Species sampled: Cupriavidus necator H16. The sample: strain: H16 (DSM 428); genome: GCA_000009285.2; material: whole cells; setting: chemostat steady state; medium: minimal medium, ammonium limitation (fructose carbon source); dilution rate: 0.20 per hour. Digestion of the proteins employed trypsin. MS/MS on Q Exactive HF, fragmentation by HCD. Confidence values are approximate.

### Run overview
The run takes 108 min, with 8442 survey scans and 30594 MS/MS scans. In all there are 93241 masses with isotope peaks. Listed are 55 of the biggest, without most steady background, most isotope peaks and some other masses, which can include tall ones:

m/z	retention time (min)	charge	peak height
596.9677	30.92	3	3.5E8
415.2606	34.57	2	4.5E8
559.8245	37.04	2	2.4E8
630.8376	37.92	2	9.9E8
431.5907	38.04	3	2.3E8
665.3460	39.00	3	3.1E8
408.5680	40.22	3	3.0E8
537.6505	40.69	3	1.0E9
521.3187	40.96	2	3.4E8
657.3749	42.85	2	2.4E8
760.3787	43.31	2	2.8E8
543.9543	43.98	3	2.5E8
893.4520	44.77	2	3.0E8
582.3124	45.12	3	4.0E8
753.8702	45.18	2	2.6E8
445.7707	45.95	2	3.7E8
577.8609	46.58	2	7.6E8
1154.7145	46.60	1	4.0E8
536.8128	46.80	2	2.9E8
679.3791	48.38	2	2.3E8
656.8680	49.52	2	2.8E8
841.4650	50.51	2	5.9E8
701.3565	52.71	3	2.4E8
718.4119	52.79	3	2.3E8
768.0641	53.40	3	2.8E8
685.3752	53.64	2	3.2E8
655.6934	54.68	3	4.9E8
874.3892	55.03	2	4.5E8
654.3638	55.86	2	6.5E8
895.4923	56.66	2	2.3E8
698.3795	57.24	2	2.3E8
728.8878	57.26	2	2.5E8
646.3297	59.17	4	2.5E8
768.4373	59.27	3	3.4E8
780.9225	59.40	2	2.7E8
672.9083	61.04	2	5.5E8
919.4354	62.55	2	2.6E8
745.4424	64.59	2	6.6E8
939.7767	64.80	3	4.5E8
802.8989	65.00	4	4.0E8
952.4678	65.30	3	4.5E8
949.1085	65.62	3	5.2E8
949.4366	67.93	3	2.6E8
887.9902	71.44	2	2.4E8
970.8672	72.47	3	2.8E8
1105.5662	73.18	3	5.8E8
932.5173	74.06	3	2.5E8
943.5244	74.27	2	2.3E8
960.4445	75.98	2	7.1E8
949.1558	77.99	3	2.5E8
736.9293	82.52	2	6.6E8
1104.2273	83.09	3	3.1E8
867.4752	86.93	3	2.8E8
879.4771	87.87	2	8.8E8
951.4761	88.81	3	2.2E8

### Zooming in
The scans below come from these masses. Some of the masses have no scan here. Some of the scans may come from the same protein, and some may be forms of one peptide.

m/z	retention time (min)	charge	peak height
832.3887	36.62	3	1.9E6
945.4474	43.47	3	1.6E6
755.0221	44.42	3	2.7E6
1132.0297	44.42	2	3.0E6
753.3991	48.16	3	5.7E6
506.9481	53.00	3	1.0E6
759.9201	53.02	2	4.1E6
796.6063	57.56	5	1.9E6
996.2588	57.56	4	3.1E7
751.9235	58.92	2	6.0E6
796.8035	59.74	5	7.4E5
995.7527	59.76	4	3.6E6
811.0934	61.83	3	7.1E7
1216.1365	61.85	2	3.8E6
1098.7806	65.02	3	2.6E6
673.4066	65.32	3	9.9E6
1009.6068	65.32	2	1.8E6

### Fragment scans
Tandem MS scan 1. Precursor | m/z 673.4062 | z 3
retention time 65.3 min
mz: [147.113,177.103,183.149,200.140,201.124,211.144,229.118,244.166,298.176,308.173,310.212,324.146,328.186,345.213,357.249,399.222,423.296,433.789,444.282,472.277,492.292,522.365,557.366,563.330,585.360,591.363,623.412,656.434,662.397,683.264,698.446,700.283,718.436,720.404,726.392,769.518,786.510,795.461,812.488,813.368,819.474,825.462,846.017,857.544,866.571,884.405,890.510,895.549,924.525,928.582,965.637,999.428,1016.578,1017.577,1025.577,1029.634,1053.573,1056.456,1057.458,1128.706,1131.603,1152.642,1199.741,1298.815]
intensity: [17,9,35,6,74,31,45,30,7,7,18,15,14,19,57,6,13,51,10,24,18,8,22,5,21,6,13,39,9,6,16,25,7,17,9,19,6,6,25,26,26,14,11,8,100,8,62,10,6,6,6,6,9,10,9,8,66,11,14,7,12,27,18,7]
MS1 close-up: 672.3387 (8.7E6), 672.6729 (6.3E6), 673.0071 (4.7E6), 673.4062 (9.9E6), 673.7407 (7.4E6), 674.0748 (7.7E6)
First choice: DLVAIAHVAYVPLVIVTPK 99%
From: Probable extra-cytoplasmic solute receptor (H16_B2439, Q0JYF3)
Matched peaks: 147.113 y1, 244.166 y2, 345.213 y3, 444.282 y4, 557.366 y5, 656.434 y6, 769.518 y7, 866.571 y8, 433.789 y8++, 965.637 y9, 1128.706 y10, 1199.741 y11, 1298.815 y12, 718.436 y13++, 846.017 y16++, 895.549 y17++, 229.118 b2, 328.186 b3, 399.222 b4, 720.404 b7, 819.474 b8, 890.510 b9, 1053.573 b10, 1152.642 b11, 591.363 y11-H2O++, 201.124 a2, 1025.577 a10, 183.149 internal-PL-CO, 211.144 internal-PL, 298.176 internal-VTP, 308.173 internal-AHV, 310.212 internal-VPL, 423.296 internal-PLVI, 522.365 internal-PLVIV, 623.412 internal-PLVIVT

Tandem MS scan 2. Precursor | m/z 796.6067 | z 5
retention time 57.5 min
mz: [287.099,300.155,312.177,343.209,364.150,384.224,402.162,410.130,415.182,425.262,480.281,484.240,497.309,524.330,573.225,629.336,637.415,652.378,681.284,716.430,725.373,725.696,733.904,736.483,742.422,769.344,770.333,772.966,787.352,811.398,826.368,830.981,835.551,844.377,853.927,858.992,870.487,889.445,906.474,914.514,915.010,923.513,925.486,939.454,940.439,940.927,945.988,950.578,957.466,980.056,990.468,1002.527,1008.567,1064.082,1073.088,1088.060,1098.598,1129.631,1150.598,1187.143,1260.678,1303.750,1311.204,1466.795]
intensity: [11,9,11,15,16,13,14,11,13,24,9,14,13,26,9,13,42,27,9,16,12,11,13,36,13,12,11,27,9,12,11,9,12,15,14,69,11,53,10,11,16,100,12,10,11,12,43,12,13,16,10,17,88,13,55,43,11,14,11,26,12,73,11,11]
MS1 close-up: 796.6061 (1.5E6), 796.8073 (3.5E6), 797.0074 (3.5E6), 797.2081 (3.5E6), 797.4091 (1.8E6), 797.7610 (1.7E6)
First choice: GNDSAQTLGITGNETFDIEGIEGDLKPQQDVVLVIHR 99%
From: Aconitate hydratase (acnA, Q0K8F1)
Matched peaks: 312.177 y2, 425.262 y3, 524.330 y4, 637.415 y5, 736.483 y6, 835.551 y7, 950.578 y8, 1303.750 y11, 652.378 y11++, 716.430 y12++, 772.966 y13++, 858.992 y15++, 923.513 y16++, 980.056 y17++, 1008.567 y18++, 1073.088 y19++, 1129.631 y20++, 1187.143 y21++, 1260.678 y22++, 1311.204 y23++, 287.099 b3, 573.225 b6, 787.352 b8, 844.377 b9, 957.466 b10, 914.514 y16-H2O++, 1064.082 y19-H2O++, 769.344 b8-H2O, 770.333 b8-NH3, 826.368 b9-H2O, 939.454 b10-H2O, 940.439 b10-NH3, 300.155 internal-IEG, 364.150 internal-TFD, 402.162 internal-DSAQ, 415.182 internal-DIEG, 915.010 y16-H2O++ iso1
Probable co-eluting peptide: QPGDTQALIPASLDLQLNTAAPR, 3+, precursor 797.43. Ions: 343.209 y3, 629.336 y6, 742.422 y7, 811.398 b8, 1098.598 y10, 1466.795 y14

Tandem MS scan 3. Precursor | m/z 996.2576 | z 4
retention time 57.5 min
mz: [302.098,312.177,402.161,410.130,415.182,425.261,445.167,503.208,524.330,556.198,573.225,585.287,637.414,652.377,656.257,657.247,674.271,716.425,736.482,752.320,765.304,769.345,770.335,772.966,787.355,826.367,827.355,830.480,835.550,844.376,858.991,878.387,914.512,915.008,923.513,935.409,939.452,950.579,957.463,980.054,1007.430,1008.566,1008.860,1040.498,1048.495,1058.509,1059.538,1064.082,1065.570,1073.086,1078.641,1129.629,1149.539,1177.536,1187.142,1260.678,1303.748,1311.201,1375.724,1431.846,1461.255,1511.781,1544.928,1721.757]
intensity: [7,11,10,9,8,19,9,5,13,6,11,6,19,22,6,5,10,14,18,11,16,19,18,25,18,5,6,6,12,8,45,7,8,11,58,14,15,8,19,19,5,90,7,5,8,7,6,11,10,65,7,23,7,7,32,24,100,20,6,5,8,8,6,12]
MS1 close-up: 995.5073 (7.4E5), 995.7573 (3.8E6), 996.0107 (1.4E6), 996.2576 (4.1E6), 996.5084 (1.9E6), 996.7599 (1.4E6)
First choice: GNDSAQTLGITGNETFDIEGIEGDLKPQQDVVLVIHR at M+3 99%
From: Aconitate hydratase (acnA, Q0K8F1)
Matched peaks: 312.177 y2, 425.261 y3, 524.330 y4, 637.414 y5, 736.482 y6, 835.550 y7, 950.579 y8, 1078.641 y9, 1303.748 y11, 652.377 y11++, 1431.846 y12, 716.425 y12++, 1544.928 y13, 772.966 y13++, 830.480 y14++, 858.991 y15++, 923.513 y16++, 980.054 y17++, 1008.566 y18++, 1073.086 y19++, 1129.629 y20++, 1187.142 y21++, 1260.678 y22++, 1311.201 y23++, 1375.724 y24++, 1461.255 y26++, 1511.781 y27++, 445.167 b5, 573.225 b6, 674.271 b7, 787.355 b8, 844.376 b9, 957.463 b10, 1058.509 b11, 1721.757 b17, 914.512 y16-H2O++, 915.008 y16-NH3++, 1064.082 y19-H2O++, 556.198 b6-NH3, 656.257 b7-H2O, 657.247 b7-NH3, 769.345 b8-H2O, 770.335 b8-NH3, 826.367 b9-H2O, 827.355 b9-NH3, 939.452 b10-H2O, 1040.498 b11-H2O, 302.098 internal-EGD, 402.161 internal-DSAQ, 415.182 internal-DIEG

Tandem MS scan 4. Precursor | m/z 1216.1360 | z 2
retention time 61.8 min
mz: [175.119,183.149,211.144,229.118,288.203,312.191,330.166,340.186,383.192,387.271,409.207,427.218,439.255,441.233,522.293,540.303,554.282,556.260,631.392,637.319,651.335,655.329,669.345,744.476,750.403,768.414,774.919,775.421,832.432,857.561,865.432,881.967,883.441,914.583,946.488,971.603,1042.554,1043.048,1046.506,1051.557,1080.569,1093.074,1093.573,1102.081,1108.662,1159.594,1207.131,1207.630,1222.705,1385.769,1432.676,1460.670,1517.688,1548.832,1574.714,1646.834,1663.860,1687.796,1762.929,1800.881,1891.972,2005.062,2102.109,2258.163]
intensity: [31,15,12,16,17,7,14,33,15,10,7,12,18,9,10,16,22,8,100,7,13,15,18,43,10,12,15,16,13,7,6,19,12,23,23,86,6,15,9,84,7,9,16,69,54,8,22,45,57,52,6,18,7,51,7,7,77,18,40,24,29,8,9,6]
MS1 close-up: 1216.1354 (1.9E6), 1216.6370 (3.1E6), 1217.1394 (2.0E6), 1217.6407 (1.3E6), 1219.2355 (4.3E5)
First choice: IDTPIEVDYYNHGGILPFVLR 99%
From: Aconitate hydratase (acnA, Q0K8F1)
Matched peaks: 175.119 y1, 288.203 y2, 387.271 y3, 631.392 y5, 744.476 y6, 857.561 y7, 914.583 y8, 971.603 y9, 1108.662 y10, 1222.705 y11, 1385.769 y12, 1548.832 y13, 774.919 y13++, 1663.860 y14, 832.432 y14++, 1762.929 y15, 881.967 y15++, 1891.972 y16, 946.488 y16++, 2005.062 y17, 2102.109 y18, 1051.557 y18++, 1102.081 y19++, 1159.594 y20++, 229.118 b2, 330.166 b3, 427.218 b4, 540.303 b5, 669.345 b6, 768.414 b7, 883.441 b8, 1046.506 b9, 1460.670 b12, 1517.688 b13, 1574.714 b14, 1687.796 b15, 1800.881 b16, 1646.834 y14-NH3, 1042.554 y18-H2O++, 1043.048 y18-NH3++, 1093.074 y19-H2O++, 1093.573 y19-NH3++, 409.207 b4-H2O, 522.293 b5-H2O, 651.335 b6-H2O, 750.403 b7-H2O, 865.432 b8-H2O, 1432.676 a12, 1207.131 parent-H2O++, 1207.630 parent-NH3++, 183.149 internal-PI-CO, 211.144 internal-PI, 312.191 internal-TPI, 340.186 internal-PIE, 439.255 internal-PIEV, 441.233 internal-TPIE, 554.282 internal-PIEVD, 775.421 y13++ iso1

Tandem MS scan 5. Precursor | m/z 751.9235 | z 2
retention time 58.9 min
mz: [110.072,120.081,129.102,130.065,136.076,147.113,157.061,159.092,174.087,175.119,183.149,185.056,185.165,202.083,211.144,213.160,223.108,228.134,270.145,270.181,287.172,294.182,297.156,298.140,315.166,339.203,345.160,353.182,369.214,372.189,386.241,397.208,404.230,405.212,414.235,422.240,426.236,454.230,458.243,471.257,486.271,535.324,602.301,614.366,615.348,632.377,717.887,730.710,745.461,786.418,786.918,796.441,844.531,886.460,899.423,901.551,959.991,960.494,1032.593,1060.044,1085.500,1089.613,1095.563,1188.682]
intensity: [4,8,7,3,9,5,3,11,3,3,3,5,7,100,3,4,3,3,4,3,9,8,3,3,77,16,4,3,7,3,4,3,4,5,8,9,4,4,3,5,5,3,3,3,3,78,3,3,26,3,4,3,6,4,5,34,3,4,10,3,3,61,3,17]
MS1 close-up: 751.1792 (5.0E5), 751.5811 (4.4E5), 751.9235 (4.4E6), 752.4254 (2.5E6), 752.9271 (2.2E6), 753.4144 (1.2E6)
First choice: SNLVGMGVLPLQFK 99%
From: Aconitate hydratase (acnA, Q0K8F1)
Matched peaks: 147.113 y1, 294.182 y2, 422.240 y3, 535.324 y4, 632.377 y5, 745.461 y6, 844.531 y7, 901.551 y8, 1032.593 y9, 1089.613 y10, 1188.682 y11, 202.083 b2, 315.166 b3, 414.235 b4, 471.257 b5, 602.301 b6, 129.102 y1-H2O, 404.230 y3-H2O, 405.212 y3-NH3, 615.348 y5-NH3, 185.056 b2-NH3, 297.156 b3-H2O, 298.140 b3-NH3, 397.208 b4-NH3, 454.230 b5-NH3, 174.087 a2, 287.172 a3, 386.241 a4, 183.149 internal-LP-CO, 185.165 internal-LV-CO, 211.144 internal-LP, 213.160 internal-LV, 228.134 internal-NL, 270.181 internal-LVG, 339.203 internal-PLQ, 345.160 internal-VGMG, 486.271 internal-PLQF, 120.081 immonium F

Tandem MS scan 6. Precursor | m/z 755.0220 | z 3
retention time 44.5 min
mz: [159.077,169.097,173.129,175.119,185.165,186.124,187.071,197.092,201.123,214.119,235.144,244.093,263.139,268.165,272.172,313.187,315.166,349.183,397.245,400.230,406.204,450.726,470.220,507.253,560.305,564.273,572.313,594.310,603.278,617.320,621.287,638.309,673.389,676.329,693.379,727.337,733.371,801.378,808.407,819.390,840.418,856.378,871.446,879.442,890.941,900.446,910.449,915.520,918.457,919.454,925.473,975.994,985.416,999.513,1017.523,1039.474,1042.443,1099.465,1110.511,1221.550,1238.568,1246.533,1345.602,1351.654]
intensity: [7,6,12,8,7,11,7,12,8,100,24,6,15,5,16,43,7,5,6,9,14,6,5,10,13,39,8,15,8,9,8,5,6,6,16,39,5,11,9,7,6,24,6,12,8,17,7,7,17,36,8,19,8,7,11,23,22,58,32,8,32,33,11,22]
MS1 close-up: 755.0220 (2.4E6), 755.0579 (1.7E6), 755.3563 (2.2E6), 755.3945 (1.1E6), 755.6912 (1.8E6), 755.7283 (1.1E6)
First choice: YVAEGTPTVVFGGEEYGTGSSR 99%
From: Aconitate hydratase (acnA, Q0K8F1)
Matched peaks: 175.119 y1, 349.183 y3, 406.204 y4, 507.253 y5, 564.273 y6, 727.337 y7, 856.378 y8, 985.416 y9, 1042.443 y10, 1099.465 y11, 1246.533 y12, 1345.602 y13, 263.139 b2, 621.287 b6, 819.390 b8, 918.457 b9, 1017.523 b10, 603.278 b6-H2O, 801.378 b8-H2O, 900.446 b9-H2O, 999.513 b10-H2O, 235.144 a2, 159.077 internal-GT, 173.129 internal-TV-CO, 187.071 internal-EG, 201.123 internal-TV, 244.093 internal-GGE, 397.245 internal-PTVV
Probable co-eluting peptide: VNVLGTTNLLQAC[+57.0215]ADVGHQPR, 3+, precursor 755.06. Ions: 214.119 b2, 272.172 y2, 313.187 b3, 400.230 y3, 594.310 y5, 693.379 y6, 808.407 y7, 879.442 y8, 1039.474 y9, 1110.511 y10, 1238.568 y11, 1351.654 y12

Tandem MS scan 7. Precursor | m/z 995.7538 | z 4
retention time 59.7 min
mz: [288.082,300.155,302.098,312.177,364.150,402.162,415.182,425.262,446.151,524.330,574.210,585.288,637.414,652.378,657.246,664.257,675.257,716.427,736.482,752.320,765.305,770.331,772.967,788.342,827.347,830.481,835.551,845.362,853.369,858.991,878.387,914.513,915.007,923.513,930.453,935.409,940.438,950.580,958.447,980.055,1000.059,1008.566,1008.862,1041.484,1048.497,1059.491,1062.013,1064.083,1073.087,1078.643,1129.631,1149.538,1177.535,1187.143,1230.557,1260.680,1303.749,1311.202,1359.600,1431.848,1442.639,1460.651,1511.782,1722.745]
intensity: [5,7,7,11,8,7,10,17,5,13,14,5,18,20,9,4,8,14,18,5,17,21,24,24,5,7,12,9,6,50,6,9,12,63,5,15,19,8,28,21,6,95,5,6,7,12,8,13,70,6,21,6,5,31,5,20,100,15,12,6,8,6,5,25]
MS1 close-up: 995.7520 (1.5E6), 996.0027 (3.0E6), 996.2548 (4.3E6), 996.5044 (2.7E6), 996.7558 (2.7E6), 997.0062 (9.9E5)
Relative to scan 2, the neutral mass is about 0.99 Da heavier. The peaks in common include that scan's y16++, y17++, y18++, y19++, y20++, y21++, y22++ and y23++. Shifted by that mass: scan 2's b3 to 288.082, b6 to 574.210, b8 to 788.342, b9 to 845.362, b10 to 958.447.
First choice: GN[+0.9840]DSAQTLGITGNETFDIEGIEGDLKPQQDVVLVIHR 95%
From: Aconitate hydratase (acnA, Q0K8F1)
Matched peaks: 312.177 y2, 425.262 y3, 524.330 y4, 637.414 y5, 736.482 y6, 835.551 y7, 950.580 y8, 1078.643 y9, 1303.749 y11, 652.378 y11++, 1431.848 y12, 716.427 y12++, 772.967 y13++, 830.481 y14++, 858.991 y15++, 923.513 y16++, 980.055 y17++, 1008.566 y18++, 1073.087 y19++, 1129.631 y20++, 1187.143 y21++, 1260.680 y22++, 1311.202 y23++, 1511.782 y27++, 288.082 b3, 446.151 b5, 574.210 b6, 675.257 b7, 788.342 b8, 845.362 b9, 958.447 b10, 1059.491 b11, 1230.557 b13, 1359.600 b14, 1460.651 b15, 1722.745 b17, 914.513 y16-H2O++, 915.007 y16-NH3++, 1000.059 y18-NH3++, 1064.083 y19-H2O++, 657.246 b7-H2O, 770.331 b8-H2O, 827.347 b9-H2O, 940.438 b10-H2O, 1041.484 b11-H2O, 1442.639 b15-H2O, 930.453 a10, 300.155 internal-IEG, 302.098 internal-EGD, 364.150 internal-TFD, 402.162 internal-DSAQ, 415.182 internal-DIEG

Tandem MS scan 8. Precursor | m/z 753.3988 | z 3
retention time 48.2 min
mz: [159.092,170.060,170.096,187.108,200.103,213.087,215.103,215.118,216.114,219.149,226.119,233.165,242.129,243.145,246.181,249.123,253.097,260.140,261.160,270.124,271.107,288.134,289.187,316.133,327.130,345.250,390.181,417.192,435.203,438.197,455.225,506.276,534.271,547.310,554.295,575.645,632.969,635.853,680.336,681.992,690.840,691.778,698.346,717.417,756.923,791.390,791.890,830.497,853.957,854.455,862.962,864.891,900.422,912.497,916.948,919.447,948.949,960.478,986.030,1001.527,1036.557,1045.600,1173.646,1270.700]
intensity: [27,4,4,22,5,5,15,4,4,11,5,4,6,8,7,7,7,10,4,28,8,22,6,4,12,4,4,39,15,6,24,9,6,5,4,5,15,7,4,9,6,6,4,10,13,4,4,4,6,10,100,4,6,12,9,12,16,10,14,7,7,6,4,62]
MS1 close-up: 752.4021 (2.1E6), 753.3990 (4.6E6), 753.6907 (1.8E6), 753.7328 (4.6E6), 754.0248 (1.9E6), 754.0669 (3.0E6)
First choice: WTFVPDNKPGAGGTIGISDVVK 99%
From: Probable extra-cytoplasmic solute receptor (H16_B2439, Q0JYF3)
Matched peaks: 246.181 y2, 345.250 y3, 547.310 y5, 717.417 y7, 830.497 y8, 1173.646 y13, 1270.700 y14, 635.853 y14++, 756.923 y16++, 862.962 y18++, 912.497 y19++, 986.030 y20++, 1036.557 y21++, 288.134 b2, 435.203 b3, 534.271 b4, 853.957 y18-H2O++, 854.455 y18-NH3++, 270.124 b2-H2O, 417.192 b3-H2O, 791.390 b16-NH3++, 260.140 a2, 506.276 a4, 187.108 internal-DV-CO, 213.087 internal-PD, 215.103 internal-DV, 226.119 internal-PGA, 243.145 internal-NK, 249.123 internal-TF, 327.130 internal-PDN, 455.225 internal-PDNK, 159.092 immonium W, 791.890 b16-NH3++ iso1

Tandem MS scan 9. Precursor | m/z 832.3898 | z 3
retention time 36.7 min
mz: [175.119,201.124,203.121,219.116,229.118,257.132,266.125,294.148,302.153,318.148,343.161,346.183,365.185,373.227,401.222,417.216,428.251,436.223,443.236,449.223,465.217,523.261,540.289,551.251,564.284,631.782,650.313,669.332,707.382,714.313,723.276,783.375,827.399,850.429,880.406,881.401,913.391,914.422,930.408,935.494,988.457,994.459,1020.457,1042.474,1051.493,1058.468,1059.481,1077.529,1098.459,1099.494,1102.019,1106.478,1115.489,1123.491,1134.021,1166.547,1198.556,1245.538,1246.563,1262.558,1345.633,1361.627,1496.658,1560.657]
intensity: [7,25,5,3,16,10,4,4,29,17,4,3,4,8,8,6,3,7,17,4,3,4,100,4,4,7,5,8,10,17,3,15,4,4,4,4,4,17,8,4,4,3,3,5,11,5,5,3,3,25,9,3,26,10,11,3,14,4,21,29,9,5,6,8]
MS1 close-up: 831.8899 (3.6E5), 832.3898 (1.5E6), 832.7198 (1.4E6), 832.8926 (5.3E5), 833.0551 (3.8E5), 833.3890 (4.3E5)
First choice: VEGGITLHQPTGDEM[+15.9949]SIYDAAM[+15.9949]K 99%
From: Aconitate hydratase (acnA, Q0K8F1)
Matched peaks: 294.148 y2, 365.185 y3, 436.223 y4, 551.251 y5, 714.313 y6, 827.399 y7, 914.422 y8, 1560.657 y14, 913.391 y16++, 1020.457 y18++, 1134.021 y21++, 229.118 b2, 343.161 b4, 935.494 b9, 650.313 y6-CH4SO, 850.429 y8-CH4SO, 1496.658 y14-CH4SO, 988.457 y18-CH4SO++, 1102.019 y21-CH4SO++, 201.124 a2
Probable co-eluting peptide: VAMVFGQM[+15.9949]NEPPGNR, 2+, precursor 831.89. Ions: 175.119 y1, 302.153 b3, 346.183 y3, 401.222 b4, 443.236 y4, 540.289 y5, 669.332 y6, 783.375 y7, 880.406 b8, 930.408 y8, 1058.468 y9, 1115.489 y10, 1123.491 b10, 1262.558 y11, 1361.627 y12

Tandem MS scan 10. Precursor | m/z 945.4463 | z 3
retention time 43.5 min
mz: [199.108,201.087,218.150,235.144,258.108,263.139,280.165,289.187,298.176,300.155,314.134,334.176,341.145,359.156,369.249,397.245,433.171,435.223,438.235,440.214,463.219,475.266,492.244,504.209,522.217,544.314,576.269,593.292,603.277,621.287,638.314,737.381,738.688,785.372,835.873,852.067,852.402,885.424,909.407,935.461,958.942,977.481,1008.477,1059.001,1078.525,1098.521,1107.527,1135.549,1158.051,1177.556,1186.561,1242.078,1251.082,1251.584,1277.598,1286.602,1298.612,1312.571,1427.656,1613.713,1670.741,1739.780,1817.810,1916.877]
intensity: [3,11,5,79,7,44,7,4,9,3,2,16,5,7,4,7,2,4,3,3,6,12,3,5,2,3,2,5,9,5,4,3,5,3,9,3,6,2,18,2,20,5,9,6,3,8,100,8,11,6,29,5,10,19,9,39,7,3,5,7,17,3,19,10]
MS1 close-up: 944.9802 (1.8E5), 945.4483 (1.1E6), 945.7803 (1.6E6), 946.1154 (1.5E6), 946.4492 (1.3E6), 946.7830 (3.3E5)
Relative to scan 6, the neutral mass is about 571.27 Da heavier. The peaks in common include scan 6's b2 and b6. Shifted by that mass: that scan's y4 to 977.481 (y9 here), y5 to 1078.525 (y10 here), y6 to 1135.549 (y11 here), y7 to 1298.612 (y12 here), y8 to 1427.656 (y13 here).
First choice: YVAEGTPTVVFGGEEYGTGSSRDWAAK 99%
From: Aconitate hydratase (acnA, Q0K8F1)
Matched peaks: 218.150 y2, 289.187 y3, 475.266 y4, 977.481 y9, 1078.525 y10, 1135.549 y11, 1298.612 y12, 1427.656 y13, 1613.713 y15, 1670.741 y16, 835.873 y16++, 1817.810 y17, 909.407 y17++, 1916.877 y18, 958.942 y18++, 1008.477 y19++, 1059.001 y20++, 1107.527 y21++, 1158.051 y22++, 1186.561 y23++, 1251.082 y24++, 1286.602 y25++, 263.139 b2, 334.176 b3, 463.219 b4, 621.287 b6, 1098.521 y21-H2O++, 1177.556 y23-H2O++, 1242.078 y24-H2O++, 1277.598 y25-H2O++, 603.277 b6-H2O, 235.144 a2, 435.223 a4, 593.292 a6, 199.108 internal-TP, 201.087 internal-AE, 258.108 internal-AEG, 280.165 internal-PTV-H2O, 298.176 internal-PTV, 300.155 internal-VAE, 359.156 internal-AEGT, 397.245 internal-PTVV, 544.314 internal-PTVVF, 1251.584 y24++ iso1

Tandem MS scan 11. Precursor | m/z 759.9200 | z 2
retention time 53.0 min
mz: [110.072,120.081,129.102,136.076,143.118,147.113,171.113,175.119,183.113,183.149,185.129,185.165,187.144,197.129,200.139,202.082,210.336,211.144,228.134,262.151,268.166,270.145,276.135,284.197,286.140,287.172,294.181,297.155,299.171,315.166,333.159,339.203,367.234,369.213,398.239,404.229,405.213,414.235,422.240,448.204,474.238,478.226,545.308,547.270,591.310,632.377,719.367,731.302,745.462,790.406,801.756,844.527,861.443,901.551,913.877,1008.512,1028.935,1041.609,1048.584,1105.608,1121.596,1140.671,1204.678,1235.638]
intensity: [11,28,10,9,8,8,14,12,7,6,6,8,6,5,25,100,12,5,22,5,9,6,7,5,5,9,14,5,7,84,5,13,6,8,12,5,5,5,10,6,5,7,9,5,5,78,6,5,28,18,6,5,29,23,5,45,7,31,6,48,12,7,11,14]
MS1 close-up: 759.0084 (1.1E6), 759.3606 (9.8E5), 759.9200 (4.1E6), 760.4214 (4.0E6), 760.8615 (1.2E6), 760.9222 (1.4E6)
Compared with scan 5, the neutral mass is about 15.99 Da heavier. The peaks in common include scan 5's b4, y1, y2, y3, y5, y6, y7 and y8. Shifted by that mass: scan 5's y9 to 1048.584, y10 to 1105.608, y11 to 1204.678.
First choice: SNLVGM[+15.9949]GVLPLQFK 99%
From: Aconitate hydratase (acnA, Q0K8F1)
Matched peaks: 147.113 y1, 294.181 y2, 422.240 y3, 632.377 y5, 745.462 y6, 844.527 y7, 901.551 y8, 1048.584 y9, 1105.608 y10, 1204.678 y11, 202.082 b2, 315.166 b3, 414.235 b4, 129.102 y1-H2O, 404.229 y3-H2O, 405.213 y3-NH3, 1041.609 y10-CH4SO, 1140.671 y11-CH4SO, 297.155 b3-H2O, 287.172 a3, 183.149 internal-LP-CO, 200.139 internal-NL-CO, 211.144 internal-LP, 228.134 internal-NL, 276.135 internal-QF, 339.203 internal-PLQ, 367.234 internal-GVLP, 120.081 immonium F

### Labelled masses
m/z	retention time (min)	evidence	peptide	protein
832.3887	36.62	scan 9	VEGGITLHQPTGDEM[+15.9949]SIYDAAM[+15.9949]K	acnA
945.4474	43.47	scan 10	YVAEGTPTVVFGGEEYGTGSSRDWAAK	acnA
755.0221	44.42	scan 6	YVAEGTPTVVFGGEEYGTGSSR	acnA
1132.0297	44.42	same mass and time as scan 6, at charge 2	YVAEGTPTVVFGGEEYGTGSSR	acnA
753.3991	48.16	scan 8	WTFVPDNKPGAGGTIGISDVVK	Probable extra-cytoplasmic solute receptor (Q0JYF3)
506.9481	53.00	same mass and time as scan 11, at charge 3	SNLVGM[+15.9949]GVLPLQFK	acnA
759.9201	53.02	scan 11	SNLVGM[+15.9949]GVLPLQFK	acnA
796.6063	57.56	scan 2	GNDSAQTLGITGNETFDIEGIEGDLKPQQDVVLVIHR	acnA
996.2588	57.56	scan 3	GNDSAQTLGITGNETFDIEGIEGDLKPQQDVVLVIHR at M+3	acnA
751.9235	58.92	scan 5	SNLVGMGVLPLQFK	acnA
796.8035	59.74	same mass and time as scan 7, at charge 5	GN[+0.9840]DSAQTLGITGNETFDIEGIEGDLKPQQDVVLVIHR	acnA
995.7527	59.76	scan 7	GN[+0.9840]DSAQTLGITGNETFDIEGIEGDLKPQQDVVLVIHR	acnA
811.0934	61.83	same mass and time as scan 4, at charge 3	IDTPIEVDYYNHGGILPFVLR	acnA
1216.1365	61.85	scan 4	IDTPIEVDYYNHGGILPFVLR	acnA
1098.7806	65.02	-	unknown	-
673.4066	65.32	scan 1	DLVAIAHVAYVPLVIVTPK	Probable extra-cytoplasmic solute receptor (Q0JYF3)
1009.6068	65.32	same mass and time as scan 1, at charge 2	DLVAIAHVAYVPLVIVTPK	Probable extra-cytoplasmic solute receptor (Q0JYF3)

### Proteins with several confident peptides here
- Scans 1 and 8: 2 peptides of Probable extra-cytoplasmic solute receptor (H16_B2439, Q0JYF3). These scans cover residues 62-83 and 116-134 of its 325 residues.
- Scans 2, 3, 4, 5, 6, 7, 9, 10 and 11: 6 peptides of Aconitate hydratase (acnA, Q0K8F1). These scans cover residues 742-791, 812-862 and 876-896 of its 901 residues.